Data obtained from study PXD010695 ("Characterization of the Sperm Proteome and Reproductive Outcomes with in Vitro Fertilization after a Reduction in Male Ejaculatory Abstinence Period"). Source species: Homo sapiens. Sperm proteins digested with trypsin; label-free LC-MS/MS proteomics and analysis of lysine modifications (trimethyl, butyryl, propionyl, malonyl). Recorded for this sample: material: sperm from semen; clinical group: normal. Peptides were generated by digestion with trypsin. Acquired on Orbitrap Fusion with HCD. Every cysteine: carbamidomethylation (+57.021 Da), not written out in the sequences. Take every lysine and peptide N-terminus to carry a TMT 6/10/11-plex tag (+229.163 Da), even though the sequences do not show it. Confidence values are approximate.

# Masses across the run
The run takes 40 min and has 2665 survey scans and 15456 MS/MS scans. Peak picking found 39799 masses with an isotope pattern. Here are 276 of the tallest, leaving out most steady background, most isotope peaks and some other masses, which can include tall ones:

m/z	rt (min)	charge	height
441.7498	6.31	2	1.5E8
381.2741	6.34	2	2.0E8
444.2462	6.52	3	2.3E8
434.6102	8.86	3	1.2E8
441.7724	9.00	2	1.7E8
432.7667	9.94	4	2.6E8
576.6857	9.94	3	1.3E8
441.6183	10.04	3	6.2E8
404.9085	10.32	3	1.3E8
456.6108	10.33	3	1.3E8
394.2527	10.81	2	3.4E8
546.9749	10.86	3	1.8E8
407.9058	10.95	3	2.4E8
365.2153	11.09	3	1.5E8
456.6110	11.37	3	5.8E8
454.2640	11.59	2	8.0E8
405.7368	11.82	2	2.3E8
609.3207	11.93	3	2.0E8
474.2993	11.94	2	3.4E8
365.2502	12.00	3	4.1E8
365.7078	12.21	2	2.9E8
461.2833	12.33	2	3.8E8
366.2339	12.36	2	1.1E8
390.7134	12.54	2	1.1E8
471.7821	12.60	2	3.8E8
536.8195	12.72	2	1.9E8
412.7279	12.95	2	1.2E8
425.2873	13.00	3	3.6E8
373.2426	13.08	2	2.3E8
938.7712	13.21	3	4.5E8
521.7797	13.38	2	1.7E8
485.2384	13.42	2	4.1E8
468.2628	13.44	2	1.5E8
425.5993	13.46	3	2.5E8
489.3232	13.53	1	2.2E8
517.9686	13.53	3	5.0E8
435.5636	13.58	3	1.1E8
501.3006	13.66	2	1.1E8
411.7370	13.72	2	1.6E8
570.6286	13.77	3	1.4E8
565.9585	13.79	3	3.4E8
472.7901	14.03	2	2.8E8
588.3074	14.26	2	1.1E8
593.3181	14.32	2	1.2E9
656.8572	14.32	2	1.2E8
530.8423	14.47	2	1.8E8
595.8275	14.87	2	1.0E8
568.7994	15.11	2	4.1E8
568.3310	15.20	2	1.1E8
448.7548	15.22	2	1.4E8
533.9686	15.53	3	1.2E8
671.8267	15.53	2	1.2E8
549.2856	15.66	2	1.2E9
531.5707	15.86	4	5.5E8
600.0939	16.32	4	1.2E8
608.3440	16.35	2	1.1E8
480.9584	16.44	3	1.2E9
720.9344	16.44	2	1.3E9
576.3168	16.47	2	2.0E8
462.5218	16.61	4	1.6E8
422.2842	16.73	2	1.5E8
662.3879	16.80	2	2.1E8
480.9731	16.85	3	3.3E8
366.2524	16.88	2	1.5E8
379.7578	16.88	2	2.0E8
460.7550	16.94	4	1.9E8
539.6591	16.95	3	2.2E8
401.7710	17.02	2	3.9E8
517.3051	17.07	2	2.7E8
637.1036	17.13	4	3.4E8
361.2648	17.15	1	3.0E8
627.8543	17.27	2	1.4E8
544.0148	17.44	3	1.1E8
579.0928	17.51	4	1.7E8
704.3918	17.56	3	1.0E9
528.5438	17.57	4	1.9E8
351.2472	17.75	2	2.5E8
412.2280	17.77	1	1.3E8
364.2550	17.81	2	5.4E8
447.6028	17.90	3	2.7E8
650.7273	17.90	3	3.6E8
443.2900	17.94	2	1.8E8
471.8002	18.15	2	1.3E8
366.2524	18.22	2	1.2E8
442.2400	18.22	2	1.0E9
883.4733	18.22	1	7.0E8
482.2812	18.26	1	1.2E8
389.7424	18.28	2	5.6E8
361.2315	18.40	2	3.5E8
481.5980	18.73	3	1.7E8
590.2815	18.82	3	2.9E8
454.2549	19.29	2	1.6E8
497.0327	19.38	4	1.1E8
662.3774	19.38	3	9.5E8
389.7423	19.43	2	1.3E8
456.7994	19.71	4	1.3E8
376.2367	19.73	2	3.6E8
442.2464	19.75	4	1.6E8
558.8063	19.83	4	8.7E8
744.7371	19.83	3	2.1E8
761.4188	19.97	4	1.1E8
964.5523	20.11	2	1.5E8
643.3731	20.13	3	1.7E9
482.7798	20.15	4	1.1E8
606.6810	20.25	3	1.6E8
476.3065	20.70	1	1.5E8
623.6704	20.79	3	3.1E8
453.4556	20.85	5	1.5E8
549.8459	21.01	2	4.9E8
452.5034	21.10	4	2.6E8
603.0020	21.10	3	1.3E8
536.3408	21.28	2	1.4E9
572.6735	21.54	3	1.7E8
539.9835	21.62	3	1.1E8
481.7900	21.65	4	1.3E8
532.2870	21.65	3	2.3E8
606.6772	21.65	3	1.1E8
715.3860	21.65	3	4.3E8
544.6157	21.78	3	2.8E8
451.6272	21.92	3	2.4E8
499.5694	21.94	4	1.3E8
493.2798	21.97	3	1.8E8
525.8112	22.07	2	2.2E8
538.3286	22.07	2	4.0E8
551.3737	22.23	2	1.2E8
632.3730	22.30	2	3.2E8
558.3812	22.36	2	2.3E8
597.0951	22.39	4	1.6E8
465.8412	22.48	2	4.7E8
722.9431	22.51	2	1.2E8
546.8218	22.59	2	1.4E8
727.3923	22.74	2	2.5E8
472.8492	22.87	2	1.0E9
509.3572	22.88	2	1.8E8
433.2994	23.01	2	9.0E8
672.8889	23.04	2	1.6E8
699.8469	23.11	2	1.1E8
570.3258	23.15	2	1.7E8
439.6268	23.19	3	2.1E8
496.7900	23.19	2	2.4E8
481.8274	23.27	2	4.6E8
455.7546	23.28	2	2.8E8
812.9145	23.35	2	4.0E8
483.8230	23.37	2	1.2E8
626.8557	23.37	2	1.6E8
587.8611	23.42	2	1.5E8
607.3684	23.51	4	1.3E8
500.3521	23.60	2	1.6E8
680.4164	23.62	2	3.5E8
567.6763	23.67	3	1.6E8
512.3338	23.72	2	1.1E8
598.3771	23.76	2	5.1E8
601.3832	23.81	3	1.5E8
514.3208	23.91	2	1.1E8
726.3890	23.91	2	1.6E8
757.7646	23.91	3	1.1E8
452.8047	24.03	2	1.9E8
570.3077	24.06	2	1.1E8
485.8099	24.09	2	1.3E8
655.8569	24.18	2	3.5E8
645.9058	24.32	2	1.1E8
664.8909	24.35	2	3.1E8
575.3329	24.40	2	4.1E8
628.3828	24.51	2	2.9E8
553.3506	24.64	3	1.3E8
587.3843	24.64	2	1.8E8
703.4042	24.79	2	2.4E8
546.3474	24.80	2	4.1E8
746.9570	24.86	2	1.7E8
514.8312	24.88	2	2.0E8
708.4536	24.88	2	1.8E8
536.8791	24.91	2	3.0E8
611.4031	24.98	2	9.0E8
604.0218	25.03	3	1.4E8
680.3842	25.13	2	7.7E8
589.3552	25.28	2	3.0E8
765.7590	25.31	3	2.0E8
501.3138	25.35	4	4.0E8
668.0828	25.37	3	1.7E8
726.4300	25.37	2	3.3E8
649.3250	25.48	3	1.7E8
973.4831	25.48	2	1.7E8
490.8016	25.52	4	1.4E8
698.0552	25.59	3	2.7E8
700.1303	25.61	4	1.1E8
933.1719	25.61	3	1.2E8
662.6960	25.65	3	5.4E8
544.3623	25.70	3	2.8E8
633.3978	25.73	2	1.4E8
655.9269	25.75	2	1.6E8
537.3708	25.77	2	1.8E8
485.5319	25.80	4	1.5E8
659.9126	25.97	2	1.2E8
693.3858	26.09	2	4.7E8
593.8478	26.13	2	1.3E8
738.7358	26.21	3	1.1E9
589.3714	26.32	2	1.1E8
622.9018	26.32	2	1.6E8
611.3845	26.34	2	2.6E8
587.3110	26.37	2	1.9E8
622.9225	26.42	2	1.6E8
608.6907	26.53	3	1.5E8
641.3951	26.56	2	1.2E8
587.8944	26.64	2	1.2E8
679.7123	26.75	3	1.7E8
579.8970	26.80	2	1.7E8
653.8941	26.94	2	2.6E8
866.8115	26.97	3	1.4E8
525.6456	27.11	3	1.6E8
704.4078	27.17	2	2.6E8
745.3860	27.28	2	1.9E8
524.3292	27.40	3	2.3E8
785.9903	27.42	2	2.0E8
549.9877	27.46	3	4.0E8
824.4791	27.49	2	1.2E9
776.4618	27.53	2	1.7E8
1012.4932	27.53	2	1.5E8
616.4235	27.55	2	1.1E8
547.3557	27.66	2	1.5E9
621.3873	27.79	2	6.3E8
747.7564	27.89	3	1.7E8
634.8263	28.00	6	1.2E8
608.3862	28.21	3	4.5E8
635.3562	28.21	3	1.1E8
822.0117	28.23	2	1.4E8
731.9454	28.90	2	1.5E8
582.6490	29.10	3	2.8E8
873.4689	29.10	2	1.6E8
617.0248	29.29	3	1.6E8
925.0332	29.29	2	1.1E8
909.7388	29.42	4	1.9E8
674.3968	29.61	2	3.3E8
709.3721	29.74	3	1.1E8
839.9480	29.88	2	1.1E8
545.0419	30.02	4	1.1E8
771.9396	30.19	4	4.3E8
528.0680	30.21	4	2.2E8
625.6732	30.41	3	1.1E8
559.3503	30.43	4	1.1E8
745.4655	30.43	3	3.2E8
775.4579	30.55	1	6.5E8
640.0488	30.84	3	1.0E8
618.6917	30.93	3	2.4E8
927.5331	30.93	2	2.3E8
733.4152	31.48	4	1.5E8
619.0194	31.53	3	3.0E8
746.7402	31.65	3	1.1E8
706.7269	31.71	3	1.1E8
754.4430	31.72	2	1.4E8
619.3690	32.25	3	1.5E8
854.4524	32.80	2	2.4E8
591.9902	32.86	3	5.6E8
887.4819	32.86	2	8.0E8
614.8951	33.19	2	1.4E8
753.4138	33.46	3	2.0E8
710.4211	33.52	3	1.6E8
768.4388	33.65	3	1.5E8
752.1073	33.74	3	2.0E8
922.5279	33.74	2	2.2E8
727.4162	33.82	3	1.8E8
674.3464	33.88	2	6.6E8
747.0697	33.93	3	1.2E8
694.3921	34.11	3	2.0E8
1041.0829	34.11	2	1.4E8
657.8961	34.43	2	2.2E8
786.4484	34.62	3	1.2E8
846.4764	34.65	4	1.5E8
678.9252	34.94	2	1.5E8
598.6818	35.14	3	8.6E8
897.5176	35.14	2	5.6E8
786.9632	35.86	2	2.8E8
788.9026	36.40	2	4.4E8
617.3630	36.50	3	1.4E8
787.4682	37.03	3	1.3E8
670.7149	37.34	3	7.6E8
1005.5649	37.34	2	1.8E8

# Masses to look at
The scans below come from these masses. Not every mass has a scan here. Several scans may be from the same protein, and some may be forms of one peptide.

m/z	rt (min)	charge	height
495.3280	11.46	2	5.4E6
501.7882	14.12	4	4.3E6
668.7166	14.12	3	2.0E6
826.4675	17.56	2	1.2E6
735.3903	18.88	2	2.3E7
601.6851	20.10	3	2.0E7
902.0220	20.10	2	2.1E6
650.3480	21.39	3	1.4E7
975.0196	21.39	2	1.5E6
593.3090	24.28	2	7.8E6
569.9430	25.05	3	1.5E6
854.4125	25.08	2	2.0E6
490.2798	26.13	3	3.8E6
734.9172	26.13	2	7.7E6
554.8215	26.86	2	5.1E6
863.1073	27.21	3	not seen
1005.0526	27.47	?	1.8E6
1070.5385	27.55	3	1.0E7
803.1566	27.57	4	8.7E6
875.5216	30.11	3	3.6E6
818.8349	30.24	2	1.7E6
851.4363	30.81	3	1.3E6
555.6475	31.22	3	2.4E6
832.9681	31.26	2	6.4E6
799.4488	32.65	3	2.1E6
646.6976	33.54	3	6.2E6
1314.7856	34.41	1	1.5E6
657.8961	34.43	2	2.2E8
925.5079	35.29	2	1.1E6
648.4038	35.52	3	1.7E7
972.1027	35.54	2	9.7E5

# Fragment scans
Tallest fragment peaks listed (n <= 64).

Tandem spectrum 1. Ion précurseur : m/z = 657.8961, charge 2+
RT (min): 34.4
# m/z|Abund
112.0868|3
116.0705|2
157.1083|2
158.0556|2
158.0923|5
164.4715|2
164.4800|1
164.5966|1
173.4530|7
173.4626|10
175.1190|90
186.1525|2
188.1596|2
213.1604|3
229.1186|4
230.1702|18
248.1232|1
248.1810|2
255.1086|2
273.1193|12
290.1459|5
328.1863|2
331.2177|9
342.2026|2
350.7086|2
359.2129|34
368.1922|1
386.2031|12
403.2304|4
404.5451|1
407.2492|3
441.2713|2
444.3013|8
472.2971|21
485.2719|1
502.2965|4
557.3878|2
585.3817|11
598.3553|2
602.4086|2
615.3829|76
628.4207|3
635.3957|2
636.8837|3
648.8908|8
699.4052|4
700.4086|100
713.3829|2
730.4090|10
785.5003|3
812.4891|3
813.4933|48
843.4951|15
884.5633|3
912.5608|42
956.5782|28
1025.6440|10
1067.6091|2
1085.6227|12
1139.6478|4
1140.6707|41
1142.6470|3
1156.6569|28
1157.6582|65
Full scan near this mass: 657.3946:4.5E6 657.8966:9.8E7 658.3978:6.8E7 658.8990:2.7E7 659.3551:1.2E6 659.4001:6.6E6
Candidates:
* EIIDLVLDR (confidence 0.99)
Assigned peaks: 700.4086 (b4), 175.1190 (y1), 615.3829 (y5), 813.4933 (b5), 912.5608 (b6), 1140.6707 (b8), 359.2129 (b1), 956.5782 (y8), 472.2971 (b2), 230.1702 (whole tag), 843.4951 (y7), 386.2031 (y3-NH3), 273.1193 (y2-NH3), 585.3817 (b3), 730.4090 (y6), 1025.6440 (b7), 331.2177 (a1), 648.8908 (prec-H2O^2), 444.3013 (a2), 158.0923 (y1-NH3), 290.1459 (y2), 229.1186 (internal ID), 502.2965 (y4), 403.2304 (y3), 112.0868 (imm R-NH3), 884.5633 (a6), 213.1604 (internal LV), 785.5003 (a5), 713.3829 (y6-NH3), 328.1863 (internal DLV), 557.3878 (a3), 441.2713 (internal IDLV), 598.3553 (y5-NH3), 342.2026 (internal IID), 157.1083 (y1-H2O), 485.2719 (y4-NH3)

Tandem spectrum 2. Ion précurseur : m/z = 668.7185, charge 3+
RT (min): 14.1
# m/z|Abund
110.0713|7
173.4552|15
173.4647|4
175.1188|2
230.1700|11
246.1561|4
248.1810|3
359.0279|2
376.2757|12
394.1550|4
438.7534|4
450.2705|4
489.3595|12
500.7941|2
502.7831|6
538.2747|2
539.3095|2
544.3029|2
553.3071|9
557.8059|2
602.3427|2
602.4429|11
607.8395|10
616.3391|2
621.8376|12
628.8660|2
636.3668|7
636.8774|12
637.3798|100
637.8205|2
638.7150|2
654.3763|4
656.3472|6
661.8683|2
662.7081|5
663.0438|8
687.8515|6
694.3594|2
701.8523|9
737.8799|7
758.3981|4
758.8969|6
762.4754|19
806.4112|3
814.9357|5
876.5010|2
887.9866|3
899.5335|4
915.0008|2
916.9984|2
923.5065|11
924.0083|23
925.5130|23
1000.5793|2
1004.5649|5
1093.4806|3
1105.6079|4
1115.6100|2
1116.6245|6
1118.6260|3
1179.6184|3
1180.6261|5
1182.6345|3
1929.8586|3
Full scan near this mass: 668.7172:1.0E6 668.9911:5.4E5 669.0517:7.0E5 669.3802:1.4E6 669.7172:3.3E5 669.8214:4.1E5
Candidates:
* KCEQTHCIIK (confidence 0.99)
Assigned peaks: 762.4754 (y4), 621.8376 (b6^2), 489.3595 (y2), 376.2757 (y1), 602.4429 (y3), 230.1700 (whole tag), 553.3071 (b5^2), 701.8523 (b7^2), 663.0438 (prec-NH3^3), 110.0713 (imm H), 502.7831 (b4^2), 758.8969 (b8^2 isotope), 662.7081 (prec-H2O^3), 814.9357 (b9^2), 1004.5649 (b4), 438.7534 (b3^2), 758.3981 (b8^2), 899.5335 (y5), 1105.6079 (b5), 450.2705 (y5^2), 1000.5793 (y6), 500.7941 (y6^2), 544.3029 (b5-H2O^2), 876.5010 (b3)

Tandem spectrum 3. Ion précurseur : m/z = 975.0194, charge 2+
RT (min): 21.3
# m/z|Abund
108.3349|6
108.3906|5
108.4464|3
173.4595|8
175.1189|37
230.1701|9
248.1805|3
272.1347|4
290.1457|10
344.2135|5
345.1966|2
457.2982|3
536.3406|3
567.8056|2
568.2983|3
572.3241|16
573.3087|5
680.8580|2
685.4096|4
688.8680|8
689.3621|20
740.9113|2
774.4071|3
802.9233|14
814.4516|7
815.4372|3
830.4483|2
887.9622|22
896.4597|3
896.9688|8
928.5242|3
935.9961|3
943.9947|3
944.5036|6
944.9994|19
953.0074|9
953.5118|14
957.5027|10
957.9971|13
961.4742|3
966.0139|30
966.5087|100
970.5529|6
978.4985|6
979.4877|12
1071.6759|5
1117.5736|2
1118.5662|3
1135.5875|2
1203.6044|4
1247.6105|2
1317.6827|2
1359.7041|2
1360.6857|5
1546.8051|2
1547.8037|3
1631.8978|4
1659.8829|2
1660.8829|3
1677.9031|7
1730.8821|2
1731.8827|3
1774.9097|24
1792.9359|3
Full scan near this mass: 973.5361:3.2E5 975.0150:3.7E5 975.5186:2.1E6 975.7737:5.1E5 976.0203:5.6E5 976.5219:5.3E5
Candidates:
* NLDIERPTYTNLN(deam)R (confidence 0.99)
Assigned peaks: 966.5087 (prec-NH3^2), 175.1189 (y1), 966.0139 (prec-H2O^2), 1774.9097 (b13), 887.9622 (b13^2), 689.3621 (y11^2), 572.3241 (b3), 979.4877 (y8), 290.1457 (y2), 230.1701 (whole tag), 814.4516 (b5), 970.5529 (b6), 344.2135 (b1), 1360.6857 (y11-NH3), 685.4096 (b4), 272.1347 (y2-H2O), 1631.8978 (a12), 457.2982 (b2), 568.2983 (y9^2), 1660.8829 (b12 isotope), 961.4742 (y8-H2O), 1547.8037 (b11 isotope), 1118.5662 (y9-NH3), 1359.7041 (y11-H2O), 1135.5875 (y9), 1247.6105 (y10-NH3), 1659.8829 (b12), 1117.5736 (y9-H2O), 1546.8051 (b11), 830.4483 (b12^2)

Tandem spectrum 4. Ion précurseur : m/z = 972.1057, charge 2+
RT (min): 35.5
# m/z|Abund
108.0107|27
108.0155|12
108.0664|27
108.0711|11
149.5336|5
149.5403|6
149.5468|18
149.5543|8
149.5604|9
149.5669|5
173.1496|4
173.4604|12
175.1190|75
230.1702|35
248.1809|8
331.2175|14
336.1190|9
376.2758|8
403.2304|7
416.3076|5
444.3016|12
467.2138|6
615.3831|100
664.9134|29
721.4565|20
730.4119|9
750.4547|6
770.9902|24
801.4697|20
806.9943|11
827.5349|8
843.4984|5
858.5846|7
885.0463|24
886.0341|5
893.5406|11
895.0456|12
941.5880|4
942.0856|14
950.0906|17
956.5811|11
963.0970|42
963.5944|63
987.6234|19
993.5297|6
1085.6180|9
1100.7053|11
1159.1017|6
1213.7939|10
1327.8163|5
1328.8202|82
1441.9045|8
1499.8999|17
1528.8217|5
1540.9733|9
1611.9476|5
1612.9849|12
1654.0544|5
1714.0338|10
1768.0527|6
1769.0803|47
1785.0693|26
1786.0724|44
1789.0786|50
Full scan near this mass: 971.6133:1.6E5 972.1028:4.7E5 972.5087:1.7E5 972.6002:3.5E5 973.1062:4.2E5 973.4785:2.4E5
Relative to scan 1, the neutral mass is about 628.42 Da heavier. Shared peaks include that scan's y1, y3, y5, y6, y7 and y8. Moved by the same mass: that scan's b1 to 987.6234 (b5 here), b2 to 1100.7053 (b6 here), b3 to 1213.7939 (b7 here), b4 to 1328.8202 (b8 here), b5 to 1441.9045 (b9 here).
Candidates:
* TIGKEIIDLVLDR (confidence 0.99)
Assigned peaks: 615.3831 (y5), 1328.8202 (b8), 175.1190 (y1), 963.5944 (prec-NH3^2), 1769.0803 (b12), 963.0970 (prec-H2O^2), 230.1702 (whole tag), 664.9134 (b8^2), 885.0463 (b12^2), 770.9902 (b10^2), 721.4565 (b9^2), 987.6234 (b5), 1499.8999 (y11), 331.2175 (b1), 444.3016 (b2), 1612.9849 (y12), 956.5811 (y8), 806.9943 (y12^2), 1100.7053 (b6), 1213.7939 (b7), 730.4119 (y6), 1540.9733 (b10), 1085.6180 (y9), 1441.9045 (b9), 827.5349 (b11^2), 858.5846 (b4), 403.2304 (y3), 750.4547 (y11^2), 843.4984 (y7), 1654.0544 (b11), 416.3076 (a2)

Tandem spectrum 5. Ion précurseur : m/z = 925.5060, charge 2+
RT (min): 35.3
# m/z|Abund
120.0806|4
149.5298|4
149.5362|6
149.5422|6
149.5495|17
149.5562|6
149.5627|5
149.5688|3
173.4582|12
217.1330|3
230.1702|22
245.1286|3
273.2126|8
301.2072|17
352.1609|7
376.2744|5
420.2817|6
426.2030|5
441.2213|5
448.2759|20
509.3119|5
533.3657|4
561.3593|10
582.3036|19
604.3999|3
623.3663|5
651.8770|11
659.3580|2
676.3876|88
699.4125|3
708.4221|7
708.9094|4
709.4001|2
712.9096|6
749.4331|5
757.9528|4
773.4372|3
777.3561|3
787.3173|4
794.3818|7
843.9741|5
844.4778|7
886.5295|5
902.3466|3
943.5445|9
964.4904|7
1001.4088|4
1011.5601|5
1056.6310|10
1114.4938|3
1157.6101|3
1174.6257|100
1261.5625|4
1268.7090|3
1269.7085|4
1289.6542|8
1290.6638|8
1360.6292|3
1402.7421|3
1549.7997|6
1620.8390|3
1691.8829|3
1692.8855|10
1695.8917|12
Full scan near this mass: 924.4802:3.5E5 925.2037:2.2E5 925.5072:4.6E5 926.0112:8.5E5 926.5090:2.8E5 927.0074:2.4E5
Candidates:
* AFIDPLGLPDRPFY (confidence 0.99)
Assigned peaks: 1174.6257 (y10), 676.3876 (b4), 230.1702 (whole tag), 448.2759 (b2), 582.3036 (y4), 301.2072 (b1), 561.3593 (b3), 1056.6310 (b8), 943.5445 (b7), 1290.6638 (y11 isotope), 1289.6542 (y11), 273.2126 (a1), 794.3818 (y6), 964.4904 (y8), 712.9096 (b11^2), 420.2817 (a2), 1549.7997 (y13), 886.5295 (b6), 426.2030 (y3), 1269.7085 (b10 isotope), 120.0806 (imm F), 533.3657 (a3), 777.3561 (y6-NH3), 1402.7421 (y12), 245.1286 (internal PF), 1157.6101 (y10-NH3), 217.1330 (internal PF-CO), 773.4372 (b5), 1268.7090 (b10)

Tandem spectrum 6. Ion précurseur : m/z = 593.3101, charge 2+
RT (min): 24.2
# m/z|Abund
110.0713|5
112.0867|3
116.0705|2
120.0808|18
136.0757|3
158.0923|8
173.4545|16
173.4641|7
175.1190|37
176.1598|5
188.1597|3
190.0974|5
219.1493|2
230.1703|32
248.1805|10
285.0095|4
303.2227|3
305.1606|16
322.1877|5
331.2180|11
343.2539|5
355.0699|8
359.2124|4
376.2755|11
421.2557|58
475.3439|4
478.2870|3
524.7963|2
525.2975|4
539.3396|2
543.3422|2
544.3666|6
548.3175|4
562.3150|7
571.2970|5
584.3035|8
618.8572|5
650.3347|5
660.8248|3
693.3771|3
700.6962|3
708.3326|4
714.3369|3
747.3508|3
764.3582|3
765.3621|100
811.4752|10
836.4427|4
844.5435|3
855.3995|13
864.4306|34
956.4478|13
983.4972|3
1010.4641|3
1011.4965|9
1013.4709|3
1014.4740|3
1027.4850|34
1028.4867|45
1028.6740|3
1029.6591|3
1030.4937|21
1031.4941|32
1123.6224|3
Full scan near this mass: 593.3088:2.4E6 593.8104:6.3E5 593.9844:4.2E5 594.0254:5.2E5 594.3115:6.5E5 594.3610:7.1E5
Candidates:
* TFDGDVFR (confidence 0.99)
Assigned peaks: 765.3621 (b5), 421.2557 (y3), 175.1190 (y1), 864.4306 (b6), 230.1703 (whole tag), 120.0808 (imm F), 305.1606 (y2-NH3), 855.3995 (y7), 331.2180 (b1), 1011.4965 (b7), 584.3035 (prec-H2O^2), 158.0923 (y1-NH3), 650.3347 (b4), 322.1877 (y2), 708.3326 (y6), 983.4972 (a7), 303.2227 (a1), 112.0867 (imm R-NH3), 478.2870 (b2), 747.3508 (b5-H2O)

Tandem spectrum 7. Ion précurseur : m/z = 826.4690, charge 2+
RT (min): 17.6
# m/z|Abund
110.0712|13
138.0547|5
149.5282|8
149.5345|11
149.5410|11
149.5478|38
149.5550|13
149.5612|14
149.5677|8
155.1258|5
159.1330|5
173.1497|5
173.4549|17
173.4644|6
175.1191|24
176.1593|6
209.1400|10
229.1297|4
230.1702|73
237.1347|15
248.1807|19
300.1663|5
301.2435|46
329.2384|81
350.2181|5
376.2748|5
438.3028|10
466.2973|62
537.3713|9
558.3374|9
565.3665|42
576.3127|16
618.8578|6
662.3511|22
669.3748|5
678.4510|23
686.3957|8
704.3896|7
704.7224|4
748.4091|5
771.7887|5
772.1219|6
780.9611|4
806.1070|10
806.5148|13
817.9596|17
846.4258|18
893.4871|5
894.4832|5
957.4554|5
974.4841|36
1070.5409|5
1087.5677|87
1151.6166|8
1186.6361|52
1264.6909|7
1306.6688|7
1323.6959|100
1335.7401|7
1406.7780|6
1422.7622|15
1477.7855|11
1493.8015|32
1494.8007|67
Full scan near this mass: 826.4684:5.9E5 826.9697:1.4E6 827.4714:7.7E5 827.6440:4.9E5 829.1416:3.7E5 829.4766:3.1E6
Candidates:
* VHVIQCQGLAAAR (confidence 0.99)
Assigned peaks: 1323.6959 (y12), 1087.5677 (y10), 329.2384 (b1), 230.1702 (whole tag), 466.2973 (b2), 1186.6361 (y11), 301.2435 (a1), 565.3665 (b3), 974.4841 (y9), 175.1191 (y1), 678.4510 (b4), 662.3511 (y12^2), 846.4258 (y8), 817.9596 (prec-NH3^2), 576.3127 (b8^2), 237.1347 (internal HV), 806.5148 (b5), 110.0712 (imm H), 209.1400 (internal HV-CO), 438.3028 (a2), 537.3713 (a3), 558.3374 (y6), 1151.6166 (b8), 686.3957 (y7), 1335.7401 (b10), 1306.6688 (y12-NH3), 1406.7780 (b11), 957.4554 (y9-NH3), 669.3748 (y7-NH3), 1070.5409 (y10-NH3), 350.2181 (internal HVI), 300.1663 (y3-NH3), 229.1297 (y2-NH3)

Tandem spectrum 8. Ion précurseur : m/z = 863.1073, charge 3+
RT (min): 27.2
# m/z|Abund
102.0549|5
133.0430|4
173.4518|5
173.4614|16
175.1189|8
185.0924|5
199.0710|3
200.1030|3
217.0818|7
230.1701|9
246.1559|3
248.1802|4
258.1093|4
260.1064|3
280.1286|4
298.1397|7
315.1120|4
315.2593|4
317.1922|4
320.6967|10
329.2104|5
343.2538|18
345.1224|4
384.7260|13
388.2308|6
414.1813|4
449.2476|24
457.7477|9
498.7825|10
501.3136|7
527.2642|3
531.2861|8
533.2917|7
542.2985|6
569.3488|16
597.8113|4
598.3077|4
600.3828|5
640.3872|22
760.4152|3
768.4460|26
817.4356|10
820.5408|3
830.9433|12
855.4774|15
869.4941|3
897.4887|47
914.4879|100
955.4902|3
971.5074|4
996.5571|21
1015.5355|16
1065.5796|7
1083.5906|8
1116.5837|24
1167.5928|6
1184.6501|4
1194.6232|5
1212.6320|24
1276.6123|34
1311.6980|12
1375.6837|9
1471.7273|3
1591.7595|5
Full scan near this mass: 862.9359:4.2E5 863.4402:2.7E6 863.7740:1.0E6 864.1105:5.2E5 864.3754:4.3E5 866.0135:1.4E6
Candidates:
* IPEAQEVSEVCTTPGCVIAAAR (confidence 0.99)
Assigned peaks: 914.4879 (y9), 897.4887 (b6), 1276.6123 (y12), 768.4460 (b5), 1116.5837 (y11), 1212.6320 (b9), 640.3872 (b4), 996.5571 (b7), 343.2538 (b1), 1015.5355 (y10), 569.3488 (b3), 1311.6980 (b10), 817.4356 (y8), 1375.6837 (y13), 230.1701 (whole tag), 457.7477 (y9^2), 1083.5906 (b8), 175.1189 (y1), 298.1397 (internal PEA), 217.0818 (internal SE), 501.3136 (y5), 1065.5796 (b8-H2O), 388.2308 (y4), 102.0549 (imm E), 1194.6232 (b9-H2O), 600.3828 (y6), 1591.7595 (y15), 315.2593 (a1), 414.1813 (internal PGCV), 315.1120 (internal PGC), 258.1093 (internal QE), 317.1922 (y3), 133.0430 (imm C(cam)), 280.1286 (internal PEA-H2O), 760.4152 (y7), 246.1559 (y2), 869.4941 (a6), 260.1064 (internal VC), 199.0710 (internal SE-H2O), 200.1030 (internal AQ), 527.2642 (internal PGCVI), 1471.7273 (b11)

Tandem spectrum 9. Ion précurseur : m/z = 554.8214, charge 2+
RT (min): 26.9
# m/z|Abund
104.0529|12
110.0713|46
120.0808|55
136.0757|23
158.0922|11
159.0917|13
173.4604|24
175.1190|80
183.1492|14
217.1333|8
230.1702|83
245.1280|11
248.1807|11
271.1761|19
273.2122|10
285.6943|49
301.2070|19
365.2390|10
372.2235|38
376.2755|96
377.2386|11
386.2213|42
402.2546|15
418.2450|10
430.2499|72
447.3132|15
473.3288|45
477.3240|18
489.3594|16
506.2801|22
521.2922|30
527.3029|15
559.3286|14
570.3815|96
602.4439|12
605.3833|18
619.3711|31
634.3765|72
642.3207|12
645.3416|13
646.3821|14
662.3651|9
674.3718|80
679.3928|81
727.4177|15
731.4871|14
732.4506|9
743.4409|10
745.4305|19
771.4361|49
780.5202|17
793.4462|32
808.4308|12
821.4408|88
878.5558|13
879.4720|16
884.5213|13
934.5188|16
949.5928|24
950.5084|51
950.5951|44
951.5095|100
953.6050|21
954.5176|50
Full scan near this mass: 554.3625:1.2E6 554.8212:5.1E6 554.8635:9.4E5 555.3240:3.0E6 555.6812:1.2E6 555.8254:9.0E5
Candidates:
* AEPFFIR (confidence 0.99)
Assigned peaks: 821.4408 (b5), 230.1702 (whole tag), 679.3928 (y5), 175.1190 (y1), 674.3718 (b4), 430.2499 (b2), 120.0808 (imm F), 793.4462 (a5), 271.1761 (y2-NH3), 301.2070 (b1), 934.5188 (b6), 527.3029 (b3), 402.2546 (a2), 808.4308 (y6), 158.0922 (y1-NH3), 273.2122 (a1), 418.2450 (y3-NH3), 662.3651 (y5-NH3)

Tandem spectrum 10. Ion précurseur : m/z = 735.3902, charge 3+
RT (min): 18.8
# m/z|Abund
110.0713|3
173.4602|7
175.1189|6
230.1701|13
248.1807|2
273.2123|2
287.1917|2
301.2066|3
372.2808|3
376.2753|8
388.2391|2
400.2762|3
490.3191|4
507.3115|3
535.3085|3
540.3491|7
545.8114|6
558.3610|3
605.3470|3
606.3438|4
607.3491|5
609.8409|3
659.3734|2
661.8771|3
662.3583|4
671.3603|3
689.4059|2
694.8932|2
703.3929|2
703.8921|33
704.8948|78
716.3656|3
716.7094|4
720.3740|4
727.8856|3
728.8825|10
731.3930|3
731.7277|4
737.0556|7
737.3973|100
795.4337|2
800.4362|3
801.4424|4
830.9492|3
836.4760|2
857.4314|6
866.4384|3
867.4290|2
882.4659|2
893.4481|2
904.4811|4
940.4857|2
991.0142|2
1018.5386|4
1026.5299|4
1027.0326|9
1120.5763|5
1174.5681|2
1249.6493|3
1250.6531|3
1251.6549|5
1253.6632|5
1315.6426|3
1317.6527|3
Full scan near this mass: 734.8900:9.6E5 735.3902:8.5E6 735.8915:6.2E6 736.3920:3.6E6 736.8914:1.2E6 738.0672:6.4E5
Candidates: none found

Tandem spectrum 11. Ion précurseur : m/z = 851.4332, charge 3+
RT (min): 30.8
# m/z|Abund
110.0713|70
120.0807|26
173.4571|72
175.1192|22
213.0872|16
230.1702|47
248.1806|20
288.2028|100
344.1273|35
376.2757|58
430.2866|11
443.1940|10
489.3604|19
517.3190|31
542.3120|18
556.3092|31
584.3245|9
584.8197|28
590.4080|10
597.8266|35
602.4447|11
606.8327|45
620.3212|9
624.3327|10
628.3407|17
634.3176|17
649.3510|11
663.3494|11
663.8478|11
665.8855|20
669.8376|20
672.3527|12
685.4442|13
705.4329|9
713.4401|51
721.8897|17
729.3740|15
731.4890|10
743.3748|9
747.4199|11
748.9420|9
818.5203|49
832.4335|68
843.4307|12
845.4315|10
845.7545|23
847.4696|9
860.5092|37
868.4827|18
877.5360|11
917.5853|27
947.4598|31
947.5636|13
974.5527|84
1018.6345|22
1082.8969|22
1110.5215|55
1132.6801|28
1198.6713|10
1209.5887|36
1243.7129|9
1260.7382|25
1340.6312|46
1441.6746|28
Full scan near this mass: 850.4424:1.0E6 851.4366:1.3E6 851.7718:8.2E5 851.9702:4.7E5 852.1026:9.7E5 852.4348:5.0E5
Candidates:
* SLSPVFNHTMVYDGFGPADLR (confidence 0.99)
Assigned peaks: 288.2028 (y2), 974.5527 (b7), 110.0713 (imm H), 832.4335 (y8), 1110.5215 (y10), 713.4401 (b5), 230.1702 (whole tag), 1340.6312 (y12), 606.8327 (b9^2), 860.5092 (b6), 1209.5887 (y11), 597.8266 (b9-H2O^2), 517.3190 (b3), 947.4598 (y9), 556.3092 (b8^2), 1441.6746 (y13), 120.0807 (imm F), 845.7545 (prec-NH3^3), 175.1192 (y1), 628.3407 (y6), 721.8897 (b11^2), 685.4442 (a5), 672.3527 (b10^2), 663.8478 (b10-H2O^2 isotope), 430.2866 (b2), 663.3494 (b10-H2O^2), 845.4315 (prec-H2O^3)

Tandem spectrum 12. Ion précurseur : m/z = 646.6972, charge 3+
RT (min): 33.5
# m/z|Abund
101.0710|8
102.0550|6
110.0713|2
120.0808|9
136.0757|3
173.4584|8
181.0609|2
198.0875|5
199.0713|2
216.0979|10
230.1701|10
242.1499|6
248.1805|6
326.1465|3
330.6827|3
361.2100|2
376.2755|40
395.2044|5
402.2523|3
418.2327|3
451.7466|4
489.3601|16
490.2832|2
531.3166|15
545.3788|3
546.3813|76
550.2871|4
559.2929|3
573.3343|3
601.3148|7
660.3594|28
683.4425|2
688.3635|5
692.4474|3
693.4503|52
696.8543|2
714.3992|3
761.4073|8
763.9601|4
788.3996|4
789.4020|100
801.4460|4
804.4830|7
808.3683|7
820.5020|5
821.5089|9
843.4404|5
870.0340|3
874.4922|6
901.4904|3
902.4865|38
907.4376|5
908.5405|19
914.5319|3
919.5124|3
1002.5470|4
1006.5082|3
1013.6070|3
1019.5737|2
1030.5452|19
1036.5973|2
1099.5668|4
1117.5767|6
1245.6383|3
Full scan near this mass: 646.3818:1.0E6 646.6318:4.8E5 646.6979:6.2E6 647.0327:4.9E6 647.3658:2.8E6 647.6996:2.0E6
Candidates:
* MGLEELQSQFGLK (confidence 0.99)
Assigned peaks: 789.4020 (b5), 546.3813 (y3), 693.4503 (y4), 376.2755 (y1), 902.4865 (b6), 660.3594 (b4), 1030.5452 (b7), 908.5405 (y6), 489.3601 (y2), 531.3166 (b3), 216.0979 (internal QS), 230.1701 (whole tag), 821.5089 (y5), 120.0808 (imm F), 761.4073 (a5), 101.0710 (imm Q), 804.4830 (y5-NH3), 874.4922 (a6), 242.1499 (internal LQ), 1117.5767 (b8), 102.0550 (imm E), 198.0875 (internal QS-H2O), 1002.5470 (a7), 1099.5668 (b8-H2O), 1245.6383 (b9), 418.2327 (b2), 361.2100 (b1), 1036.5973 (y7), 1019.5737 (y7-NH3)

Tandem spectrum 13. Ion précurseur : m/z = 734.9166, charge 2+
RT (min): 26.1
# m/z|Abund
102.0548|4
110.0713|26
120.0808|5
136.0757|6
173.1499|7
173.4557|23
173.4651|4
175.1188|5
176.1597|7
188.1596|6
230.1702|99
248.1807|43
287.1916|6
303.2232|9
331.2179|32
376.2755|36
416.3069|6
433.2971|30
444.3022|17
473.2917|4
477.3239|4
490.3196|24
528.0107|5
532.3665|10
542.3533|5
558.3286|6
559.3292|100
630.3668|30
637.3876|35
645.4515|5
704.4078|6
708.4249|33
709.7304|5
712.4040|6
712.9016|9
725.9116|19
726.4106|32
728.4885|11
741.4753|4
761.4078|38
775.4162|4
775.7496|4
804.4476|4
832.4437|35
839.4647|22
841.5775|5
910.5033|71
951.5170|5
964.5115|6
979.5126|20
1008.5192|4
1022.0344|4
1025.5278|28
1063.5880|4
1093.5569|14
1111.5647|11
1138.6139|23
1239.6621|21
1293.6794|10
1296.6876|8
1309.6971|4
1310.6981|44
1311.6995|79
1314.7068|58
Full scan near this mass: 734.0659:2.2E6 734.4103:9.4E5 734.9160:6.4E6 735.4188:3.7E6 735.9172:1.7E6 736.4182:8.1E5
Candidates:
* TLDAMAFNK (confidence 0.99)
Assigned peaks: 559.3292 (b3), 230.1702 (whole tag), 910.5033 (y6), 761.4078 (b5), 376.2755 (y1), 832.4437 (b6), 637.3876 (y3), 708.4249 (y4), 726.4106 (prec-H2O^2 isotope), 331.2179 (b1), 630.3668 (b4), 1025.5278 (y7), 490.3196 (y2), 1138.6139 (y8), 839.4647 (y5), 979.5126 (b7), 725.9116 (prec-H2O^2), 444.3022 (b2), 1093.5569 (b8), 303.2232 (a1), 416.3069 (a2), 120.0808 (imm F), 951.5170 (a7), 473.2917 (y2-NH3), 804.4476 (a6)

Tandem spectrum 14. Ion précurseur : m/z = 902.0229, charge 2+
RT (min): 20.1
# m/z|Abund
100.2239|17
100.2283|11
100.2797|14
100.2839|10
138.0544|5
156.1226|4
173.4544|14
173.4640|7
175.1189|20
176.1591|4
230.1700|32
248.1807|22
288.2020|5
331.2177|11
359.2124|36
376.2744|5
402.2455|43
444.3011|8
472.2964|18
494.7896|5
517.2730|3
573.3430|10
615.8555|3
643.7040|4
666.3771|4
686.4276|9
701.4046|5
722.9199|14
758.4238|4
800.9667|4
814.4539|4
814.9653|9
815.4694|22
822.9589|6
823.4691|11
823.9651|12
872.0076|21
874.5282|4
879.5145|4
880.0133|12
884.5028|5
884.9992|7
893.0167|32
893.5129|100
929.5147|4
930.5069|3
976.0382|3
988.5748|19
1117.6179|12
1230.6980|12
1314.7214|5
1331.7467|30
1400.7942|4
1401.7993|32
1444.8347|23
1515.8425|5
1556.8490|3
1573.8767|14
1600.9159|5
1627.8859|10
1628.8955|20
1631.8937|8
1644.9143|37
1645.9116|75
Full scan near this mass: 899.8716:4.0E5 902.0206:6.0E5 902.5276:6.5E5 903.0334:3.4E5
Candidates:
* EITLENKDNIR (confidence 0.99)
Assigned peaks: 893.5129 (prec-NH3^2), 402.2455 (y3), 359.2124 (b1), 230.1700 (whole tag), 1401.7993 (b8), 893.0167 (prec-H2O^2), 1331.7467 (y9), 1444.8347 (y10), 815.4694 (b5), 175.1189 (y1), 988.5748 (y6), 472.2964 (b2), 722.9199 (y10^2), 1230.6980 (y8), 1117.6179 (y7), 331.2177 (a1), 573.3430 (b3), 686.4276 (b4), 814.9653 (b10^2), 444.3011 (a2), 1515.8425 (b9), 288.2020 (y2), 1314.7214 (y9-NH3), 701.4046 (b8^2), 494.7896 (y6^2), 758.4238 (b9^2), 929.5147 (b6), 874.5282 (y5), 666.3771 (y9^2), 615.8555 (y8^2), 517.2730 (y4)

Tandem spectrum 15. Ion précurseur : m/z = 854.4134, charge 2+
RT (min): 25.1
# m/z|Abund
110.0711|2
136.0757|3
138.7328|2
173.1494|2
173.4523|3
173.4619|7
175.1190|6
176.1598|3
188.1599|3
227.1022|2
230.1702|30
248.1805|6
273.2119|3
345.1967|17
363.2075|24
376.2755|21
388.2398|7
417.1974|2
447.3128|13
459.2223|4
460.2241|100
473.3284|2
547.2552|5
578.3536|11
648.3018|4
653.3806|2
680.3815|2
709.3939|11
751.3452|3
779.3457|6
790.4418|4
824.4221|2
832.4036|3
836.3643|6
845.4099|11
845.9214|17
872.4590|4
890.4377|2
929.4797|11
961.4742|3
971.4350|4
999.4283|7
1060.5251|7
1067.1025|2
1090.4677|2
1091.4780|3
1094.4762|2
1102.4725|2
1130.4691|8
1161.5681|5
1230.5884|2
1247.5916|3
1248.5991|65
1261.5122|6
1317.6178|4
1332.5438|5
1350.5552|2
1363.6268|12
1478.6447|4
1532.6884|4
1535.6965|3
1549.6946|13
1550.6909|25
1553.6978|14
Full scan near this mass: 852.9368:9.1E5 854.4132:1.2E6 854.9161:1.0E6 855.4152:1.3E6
Candidates:
* DN(deam)STMGYMMAK (confidence 0.99)
Assigned peaks: 460.2241 (b2), 1248.5991 (y9), 230.1702 (whole tag), 376.2755 (y1), 345.1967 (b1), 447.3128 (y2), 1363.6268 (y10), 709.3939 (y4), 845.4099 (prec-H2O^2), 929.4797 (y6), 578.3536 (y3), 1130.4691 (b8), 999.4283 (b7), 1060.5251 (y7), 1261.5122 (b9), 779.3457 (b5), 836.3643 (b6), 547.2552 (b3), 1332.5438 (b10), 1161.5681 (y8), 971.4350 (a7), 648.3018 (b4), 872.4590 (y5), 136.0757 (imm Y), 751.3452 (a5), 1230.5884 (y9-H2O), 1102.4725 (a8)

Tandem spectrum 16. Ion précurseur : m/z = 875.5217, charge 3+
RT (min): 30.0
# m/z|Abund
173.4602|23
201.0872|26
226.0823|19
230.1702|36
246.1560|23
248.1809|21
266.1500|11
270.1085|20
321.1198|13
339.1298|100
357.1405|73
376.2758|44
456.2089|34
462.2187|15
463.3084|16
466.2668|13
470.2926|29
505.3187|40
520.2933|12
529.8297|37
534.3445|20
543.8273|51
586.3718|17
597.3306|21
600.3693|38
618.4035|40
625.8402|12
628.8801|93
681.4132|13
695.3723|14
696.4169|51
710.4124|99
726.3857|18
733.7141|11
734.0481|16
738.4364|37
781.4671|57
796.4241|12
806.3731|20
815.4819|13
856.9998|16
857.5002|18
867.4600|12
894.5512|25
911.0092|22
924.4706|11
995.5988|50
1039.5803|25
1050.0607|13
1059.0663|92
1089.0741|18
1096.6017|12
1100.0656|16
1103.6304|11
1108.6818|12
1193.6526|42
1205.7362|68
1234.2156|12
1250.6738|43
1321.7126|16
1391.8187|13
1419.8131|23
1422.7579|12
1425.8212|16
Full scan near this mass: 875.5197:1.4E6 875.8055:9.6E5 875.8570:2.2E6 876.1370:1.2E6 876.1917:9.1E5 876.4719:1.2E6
Candidates:
* KHSQFIGYPITLYLEK (confidence 0.60)
* KHSQFLGYPITLYLEK (confidence 0.35)
These differ only by I and L, which have the same mass.
Assigned peaks (top candidate): 710.4124 (b8^2), 628.8801 (b7^2), 1205.7362 (y8), 781.4671 (y4), 543.8273 (b5^2), 995.5988 (y6), 376.2758 (y1), 505.3187 (y2), 618.4035 (y3), 600.3693 (b6^2), 230.1702 (whole tag), 470.2926 (b4^2), 894.5512 (y5), 1419.8131 (b8), 857.5002 (b11-H2O^2 isotope), 1425.8212 (y10), 856.9998 (b11-H2O^2), 1391.8187 (a8), 815.4819 (b10^2), 1108.6818 (y7)

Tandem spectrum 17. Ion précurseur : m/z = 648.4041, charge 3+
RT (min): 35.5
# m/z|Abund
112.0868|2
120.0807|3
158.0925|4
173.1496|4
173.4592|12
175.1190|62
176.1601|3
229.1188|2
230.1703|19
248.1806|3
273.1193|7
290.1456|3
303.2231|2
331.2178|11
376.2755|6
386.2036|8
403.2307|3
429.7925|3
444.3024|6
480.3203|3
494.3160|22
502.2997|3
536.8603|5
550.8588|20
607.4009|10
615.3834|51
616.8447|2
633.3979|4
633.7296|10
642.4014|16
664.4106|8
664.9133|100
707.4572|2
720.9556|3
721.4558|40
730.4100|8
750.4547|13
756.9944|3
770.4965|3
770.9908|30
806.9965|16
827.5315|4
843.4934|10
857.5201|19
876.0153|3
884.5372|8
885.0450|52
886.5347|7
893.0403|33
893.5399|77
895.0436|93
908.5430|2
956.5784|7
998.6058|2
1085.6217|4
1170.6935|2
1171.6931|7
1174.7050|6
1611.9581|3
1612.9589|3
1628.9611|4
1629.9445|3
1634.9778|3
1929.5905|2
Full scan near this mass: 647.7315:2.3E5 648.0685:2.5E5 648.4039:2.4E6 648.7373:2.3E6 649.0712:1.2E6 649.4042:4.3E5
The same neutral mass as scan 4, in a different charge state and at about the same time. The peaks in common include scan 4's y3, y5, y6, y7, y8, y9, y11^2 and y12^2.
Candidates:
* TIGKEIIDLVLDR (confidence 0.99)
Assigned peaks: 664.9133 (b8^2), 175.1190 (y1), 885.0450 (b12^2), 615.3834 (y5), 721.4558 (b9^2), 770.9908 (b10^2), 494.3160 (b5^2), 550.8588 (b6^2), 230.1703 (whole tag), 806.9965 (y12^2), 642.4014 (prec-H2O^3), 750.4547 (y11^2), 331.2178 (b1), 607.4009 (b7^2), 843.4934 (y7), 730.4100 (y6), 386.2036 (y3-NH3), 956.5784 (y8), 273.1193 (y2-NH3), 444.3024 (b2), 827.5315 (b11^2), 1085.6217 (y9), 158.0925 (y1-NH3), 290.1456 (y2), 429.7925 (b4^2), 502.2997 (y4), 403.2307 (y3), 303.2231 (a1), 229.1188 (internal ID), 112.0868 (imm R-NH3)

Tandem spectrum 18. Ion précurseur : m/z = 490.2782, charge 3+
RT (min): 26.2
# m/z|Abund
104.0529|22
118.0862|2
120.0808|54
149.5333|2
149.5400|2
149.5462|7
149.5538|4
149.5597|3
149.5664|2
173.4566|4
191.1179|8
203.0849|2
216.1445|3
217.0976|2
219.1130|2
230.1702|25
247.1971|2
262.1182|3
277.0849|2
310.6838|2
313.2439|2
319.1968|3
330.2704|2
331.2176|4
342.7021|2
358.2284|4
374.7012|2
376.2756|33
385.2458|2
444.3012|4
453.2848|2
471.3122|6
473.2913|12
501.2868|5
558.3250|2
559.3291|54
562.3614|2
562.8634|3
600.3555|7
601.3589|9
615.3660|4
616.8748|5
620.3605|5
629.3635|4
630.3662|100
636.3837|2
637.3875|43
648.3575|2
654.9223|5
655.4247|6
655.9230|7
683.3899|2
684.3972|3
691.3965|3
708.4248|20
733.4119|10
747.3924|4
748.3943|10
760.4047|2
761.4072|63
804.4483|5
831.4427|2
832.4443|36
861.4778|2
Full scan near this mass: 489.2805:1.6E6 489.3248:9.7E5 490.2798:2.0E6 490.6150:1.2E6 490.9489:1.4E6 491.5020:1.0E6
The same neutral mass as scan 13, at another charge and at about the same time. The peaks in common include scan 13's b2, b3, b4, b5, b6, y1, y3 and y4.
Candidates:
* TLDAMAFNK (confidence 0.99)
Assigned peaks: 630.3662 (b4), 761.4072 (b5), 559.3291 (b3), 120.0808 (imm F), 637.3875 (y3), 832.4443 (b6), 376.2756 (y1), 230.1702 (whole tag), 104.0529 (imm M), 708.4248 (y4), 473.2913 (y2-NH3), 733.4119 (a5), 191.1179 (internal AF-CO), 620.3605 (y3-NH3), 804.4483 (a6), 331.2176 (b1), 444.3012 (b2), 691.3965 (y4-NH3), 262.1182 (internal FN), 319.1968 (y3^2), 310.6838 (y3-NH3^2), 219.1130 (internal AF), 203.0849 (internal AM)

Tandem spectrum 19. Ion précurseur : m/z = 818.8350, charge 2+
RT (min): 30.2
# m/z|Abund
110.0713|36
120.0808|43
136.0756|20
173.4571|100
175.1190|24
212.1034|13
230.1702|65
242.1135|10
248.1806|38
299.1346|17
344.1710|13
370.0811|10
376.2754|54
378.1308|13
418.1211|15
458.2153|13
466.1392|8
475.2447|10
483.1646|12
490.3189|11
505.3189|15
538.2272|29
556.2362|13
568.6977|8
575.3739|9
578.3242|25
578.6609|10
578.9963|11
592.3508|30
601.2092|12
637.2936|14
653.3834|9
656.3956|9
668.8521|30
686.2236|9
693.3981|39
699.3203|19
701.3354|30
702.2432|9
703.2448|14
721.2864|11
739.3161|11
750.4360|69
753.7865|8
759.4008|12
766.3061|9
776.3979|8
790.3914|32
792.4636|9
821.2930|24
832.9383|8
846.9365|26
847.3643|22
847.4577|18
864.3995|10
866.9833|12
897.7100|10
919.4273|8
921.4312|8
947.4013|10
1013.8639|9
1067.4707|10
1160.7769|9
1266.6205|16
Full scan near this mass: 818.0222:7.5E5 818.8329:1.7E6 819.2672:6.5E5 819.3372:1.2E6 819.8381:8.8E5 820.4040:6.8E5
Candidates: unknown

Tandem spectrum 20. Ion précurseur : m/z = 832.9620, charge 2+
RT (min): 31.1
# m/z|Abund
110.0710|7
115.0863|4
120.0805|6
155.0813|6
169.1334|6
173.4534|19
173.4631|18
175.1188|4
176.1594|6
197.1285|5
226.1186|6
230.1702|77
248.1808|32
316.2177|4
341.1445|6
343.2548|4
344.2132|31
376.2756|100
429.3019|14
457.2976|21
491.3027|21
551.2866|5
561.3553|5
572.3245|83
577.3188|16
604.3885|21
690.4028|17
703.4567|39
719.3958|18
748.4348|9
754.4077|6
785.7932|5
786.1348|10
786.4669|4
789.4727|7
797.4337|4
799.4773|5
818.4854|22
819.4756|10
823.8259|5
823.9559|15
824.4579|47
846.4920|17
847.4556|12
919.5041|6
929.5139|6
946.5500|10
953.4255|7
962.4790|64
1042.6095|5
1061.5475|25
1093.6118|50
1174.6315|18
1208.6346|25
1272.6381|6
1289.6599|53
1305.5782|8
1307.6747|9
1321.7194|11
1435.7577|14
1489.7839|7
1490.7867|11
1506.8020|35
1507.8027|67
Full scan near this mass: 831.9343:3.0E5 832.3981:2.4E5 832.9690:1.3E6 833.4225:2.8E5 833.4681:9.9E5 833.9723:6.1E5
Candidates:
* NLDFQDVLDK (confidence 0.90)
Assigned peaks: 376.2756 (y1), 572.3245 (b3), 230.1702 (whole tag), 962.4790 (b6), 1289.6599 (b9), 1093.6118 (y7), 824.4579 (prec-NH3^2), 703.4567 (y4), 344.2132 (b1), 1208.6346 (y8), 1061.5475 (b7), 818.4854 (y5), 491.3027 (y2), 604.3885 (y3), 457.2976 (b2), 719.3958 (b4), 1174.6315 (b8), 823.9559 (prec-H2O^2), 429.3019 (a2), 847.4556 (b5), 1321.7194 (y9), 946.5500 (y6), 120.0805 (imm F), 1272.6381 (b9-NH3), 929.5139 (y6-NH3), 316.2177 (a1)

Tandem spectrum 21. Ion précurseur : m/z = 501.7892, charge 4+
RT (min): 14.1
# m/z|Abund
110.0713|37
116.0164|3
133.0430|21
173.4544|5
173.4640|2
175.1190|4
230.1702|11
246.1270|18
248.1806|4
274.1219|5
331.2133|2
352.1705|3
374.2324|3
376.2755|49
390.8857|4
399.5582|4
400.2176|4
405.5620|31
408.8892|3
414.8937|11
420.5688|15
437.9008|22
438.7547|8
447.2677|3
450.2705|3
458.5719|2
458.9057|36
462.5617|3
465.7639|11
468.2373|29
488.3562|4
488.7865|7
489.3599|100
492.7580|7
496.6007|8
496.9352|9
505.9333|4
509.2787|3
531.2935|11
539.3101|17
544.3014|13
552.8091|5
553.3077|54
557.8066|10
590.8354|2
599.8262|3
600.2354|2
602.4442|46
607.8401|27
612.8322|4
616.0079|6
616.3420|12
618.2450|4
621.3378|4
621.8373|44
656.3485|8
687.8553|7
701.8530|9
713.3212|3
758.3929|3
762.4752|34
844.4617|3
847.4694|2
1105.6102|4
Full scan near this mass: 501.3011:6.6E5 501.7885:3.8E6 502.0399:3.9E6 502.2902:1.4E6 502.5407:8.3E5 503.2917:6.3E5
Same neutral mass as scan 2, in a different charge state and at about the same time. The peaks in common include scan 2's b6^2, b7^2, b8^2, y1, y2, y3, y4 and y5^2.
Candidates:
* KCEQTHCIIK (confidence 0.99)
Assigned peaks: 489.3599 (y2), 553.3077 (b5^2), 376.2755 (y1), 602.4442 (y3), 621.8373 (b6^2), 110.0713 (imm H), 762.4752 (y4), 468.2373 (b7^3), 133.0430 (imm C(cam)), 246.1270 (internal CI-CO), 544.3014 (b5-H2O^2), 230.1702 (whole tag), 414.8937 (b6^3), 701.8530 (b7^2), 438.7547 (b3^2), 274.1219 (internal CI), 505.9333 (b8^3), 1105.6102 (b5), 612.8322 (b6-H2O^2), 450.2705 (y5^2), 374.2324 (b2^2), 758.3929 (b8^2)

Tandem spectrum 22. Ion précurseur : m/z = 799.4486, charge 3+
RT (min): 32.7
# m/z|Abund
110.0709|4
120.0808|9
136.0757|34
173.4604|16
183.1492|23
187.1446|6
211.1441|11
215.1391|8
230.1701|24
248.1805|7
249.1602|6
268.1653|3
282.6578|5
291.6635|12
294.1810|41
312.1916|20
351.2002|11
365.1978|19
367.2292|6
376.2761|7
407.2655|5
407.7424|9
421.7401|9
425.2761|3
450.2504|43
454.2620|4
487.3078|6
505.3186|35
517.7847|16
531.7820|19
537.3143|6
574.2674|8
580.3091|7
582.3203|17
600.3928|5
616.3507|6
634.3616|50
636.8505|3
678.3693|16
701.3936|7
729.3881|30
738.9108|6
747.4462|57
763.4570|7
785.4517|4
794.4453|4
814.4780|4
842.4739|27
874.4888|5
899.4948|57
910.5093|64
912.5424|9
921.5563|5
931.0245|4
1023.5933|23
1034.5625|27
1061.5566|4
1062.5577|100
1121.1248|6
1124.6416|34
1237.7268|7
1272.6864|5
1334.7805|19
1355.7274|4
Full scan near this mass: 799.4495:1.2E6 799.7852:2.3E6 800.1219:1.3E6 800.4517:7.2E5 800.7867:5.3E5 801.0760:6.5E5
Candidates:
* HSQFIGYPITLYLEKE (confidence 0.75)
* HSQFLGYPITLYLEKE (confidence 0.25)
These differ only by I and L, which have the same mass.
Assigned peaks (top candidate): 1062.5577 (b7), 910.5093 (y5), 747.4462 (y4), 899.4948 (b6), 634.3616 (y3), 450.2504 (b6^2), 294.1810 (internal PIT-H2O), 505.3186 (y2), 136.0757 (imm Y), 1124.6416 (y7), 729.3881 (b4), 1034.5625 (a7), 842.4739 (b5), 230.1701 (whole tag), 1023.5933 (y6), 183.1492 (internal PI-CO), 312.1916 (internal PIT), 365.1978 (b4^2), 1334.7805 (y9), 531.7820 (b7^2), 582.3203 (b3), 678.3693 (b10-H2O^2), 291.6635 (b3^2), 211.1441 (internal PI), 120.0808 (imm F), 421.7401 (b5^2), 215.1391 (internal IT), 1237.7268 (y8), 763.4570 (internal YLEK), 701.3936 (a4), 580.3091 (b8^2), 367.2292 (b1), 616.3507 (y3-H2O), 487.3078 (y2-H2O), 187.1446 (internal IT-CO), 600.3928 (internal LEK), 1272.6864 (b9), 282.6578 (b3-H2O^2), 814.4780 (a5), 454.2620 (b2), 1355.7274 (b10-H2O), 110.0709 (imm H), 636.8505 (b9^2), 425.2761 (internal PITL)

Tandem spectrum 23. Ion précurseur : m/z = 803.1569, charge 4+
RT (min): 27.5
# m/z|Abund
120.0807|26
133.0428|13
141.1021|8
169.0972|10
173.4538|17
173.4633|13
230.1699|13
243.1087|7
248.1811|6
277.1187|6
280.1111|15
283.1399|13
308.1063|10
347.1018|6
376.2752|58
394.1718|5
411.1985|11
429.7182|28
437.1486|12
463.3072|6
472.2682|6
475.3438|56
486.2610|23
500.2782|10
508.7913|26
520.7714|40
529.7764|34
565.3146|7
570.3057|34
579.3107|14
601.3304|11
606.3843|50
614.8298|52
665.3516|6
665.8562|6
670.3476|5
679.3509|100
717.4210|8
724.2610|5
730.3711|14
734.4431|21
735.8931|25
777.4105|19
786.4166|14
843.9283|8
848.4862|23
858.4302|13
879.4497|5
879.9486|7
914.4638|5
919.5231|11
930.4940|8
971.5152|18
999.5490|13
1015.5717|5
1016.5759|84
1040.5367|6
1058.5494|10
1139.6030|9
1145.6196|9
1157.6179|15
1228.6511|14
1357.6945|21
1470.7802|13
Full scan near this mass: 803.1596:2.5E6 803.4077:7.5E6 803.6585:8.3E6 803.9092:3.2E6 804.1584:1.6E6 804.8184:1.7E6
Candidates:
* AYHEQLSVAEITN(deam)ACFEPANQMVK (confidence 0.98)
Assigned peaks: 679.3509 (b10^2), 1016.5759 (y7), 376.2752 (y1), 475.3438 (y2), 614.8298 (b9^2), 606.3843 (y3), 520.7714 (b7-H2O^2), 529.7764 (b7^2), 570.3057 (b8-H2O^2), 429.7182 (b5^2), 120.0807 (imm F), 508.7913 (y7^2), 735.8931 (b11^2), 486.2610 (b6^2), 848.4862 (y5), 734.4431 (y4), 1357.6945 (b10), 777.4105 (b12-H2O^2), 971.5152 (b6), 1157.6179 (b8), 280.1111 (internal CF-CO), 786.4166 (b12^2), 730.3711 (b4), 579.3107 (b8^2), 1228.6511 (b9), 230.1699 (whole tag), 999.5490 (y7-NH3), 858.4302 (b5), 133.0428 (imm C(cam)), 283.1399 (internal PAN), 1470.7802 (b11), 437.1486 (internal CFE), 601.3304 (b3), 919.5231 (y6), 411.1985 (internal PANQ), 308.1063 (internal CF), 1058.5494 (b7), 169.0972 (internal PA), 500.2782 (y7-NH3^2), 1145.6196 (y8), 1139.6030 (b8-H2O), 843.9283 (b13^2), 717.4210 (y4-NH3), 141.1021 (internal PA-CO), 243.1087 (internal NQ), 879.9486 (b14^2 isotope), 347.1018 (internal N(deam)AC), 277.1187 (internal FE), 1040.5367 (b7-H2O), 670.3476 (b10-H2O^2), 879.4497 (b14^2)

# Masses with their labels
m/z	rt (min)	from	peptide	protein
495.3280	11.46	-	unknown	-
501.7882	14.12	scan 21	KCEQTHCIIK	MUC2
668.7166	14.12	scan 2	KCEQTHCIIK	MUC2
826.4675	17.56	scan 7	VHVIQCQGLAAAR	SYTL1
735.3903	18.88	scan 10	unknown	-
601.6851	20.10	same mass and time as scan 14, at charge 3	EITLENKDNIR	ATG3
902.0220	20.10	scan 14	EITLENKDNIR	ATG3
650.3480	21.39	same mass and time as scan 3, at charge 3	NLDIERPTYTNLN(deam)R	TUBA1A (or a close relative)
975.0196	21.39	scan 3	NLDIERPTYTNLN(deam)R	TUBA1A (or a close relative)
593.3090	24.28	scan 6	TFDGDVFR	MUC2 (or a close relative)
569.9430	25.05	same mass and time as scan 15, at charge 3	DN(deam)STMGYMMAK	HSP90AB1 (or a close relative)
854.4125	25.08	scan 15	DN(deam)STMGYMMAK	HSP90AB1 (or a close relative)
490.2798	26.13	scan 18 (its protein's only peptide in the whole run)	TLDAMAFNK	HEXB (rests on one peptide)
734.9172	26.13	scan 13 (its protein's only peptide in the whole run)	TLDAMAFNK	HEXB (rests on one peptide)
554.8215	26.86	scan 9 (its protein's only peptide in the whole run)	AEPFFIR	MYO9B (rests on one peptide)
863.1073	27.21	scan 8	IPEAQEVSEVCTTPGCVIAAAR	MMEL1
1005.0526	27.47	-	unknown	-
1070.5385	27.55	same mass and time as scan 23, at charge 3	AYHEQLSVAEITN(deam)ACFEPANQMVK	TUBA1A (or a close relative)
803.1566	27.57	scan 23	AYHEQLSVAEITN(deam)ACFEPANQMVK	TUBA1A (or a close relative)
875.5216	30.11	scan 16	KHSQFIGYPITLYLEK (I or L uncertain)	HSP90AB1 (or a close relative)
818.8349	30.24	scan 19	unknown	-
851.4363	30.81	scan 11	SLSPVFNHTMVYDGFGPADLR	SYTL1
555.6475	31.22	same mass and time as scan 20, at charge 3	NLDFQDVLDK	RTCB
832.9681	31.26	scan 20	NLDFQDVLDK	RTCB
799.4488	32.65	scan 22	HSQFIGYPITLYLEKE (I or L uncertain)	HSP90AB1 (or a close relative)
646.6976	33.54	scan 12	MGLEELQSQFGLK	MMEL1
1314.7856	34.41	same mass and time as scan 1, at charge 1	EIIDLVLDR	TUBA1A (or a close relative)
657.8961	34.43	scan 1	EIIDLVLDR	TUBA1A (or a close relative)
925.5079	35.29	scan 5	AFIDPLGLPDRPFY	FOLH1 (or a close relative)
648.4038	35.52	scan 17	TIGKEIIDLVLDR	TUBA1A (or a close relative)
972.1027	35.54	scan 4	TIGKEIIDLVLDR	TUBA1A (or a close relative)

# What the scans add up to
- Scans 1, 3, 4, 17 and 23: 4 peptides of Tubulin alpha-1A chain (TUBA1A, Q71U36). These scans cover residues 109-121, 216-229 and 281-304 of its 451 residues. Each could also come from a close relative.
- Scans 2, 6 and 21: 2 peptides of Mucin-2 (MUC2, Q02817). These scans cover residues 47-54 and 5099-5108 of its 5289 residues. 1 of the peptides could also come from a close relative.
- Scans 7 and 11: 2 peptides of Synaptotagmin-like protein 1 (SYTL1, Q8IYJ3). These scans cover residues 285-297 and 468-488 of its 562 residues.
- Scans 8 and 12: 2 peptides of Membrane metallo-endopeptidase-like 1 (MMEL1, Q495T6). These scans cover residues 79-100 and 335-347 of its 779 residues.
- Scans 15, 16 and 22: 3 peptides of Heat shock protein HSP 90-beta (HSP90AB1, P08238). These scans cover residues 204-220 and 613-623 of its 724 residues. Each could also come from a close relative.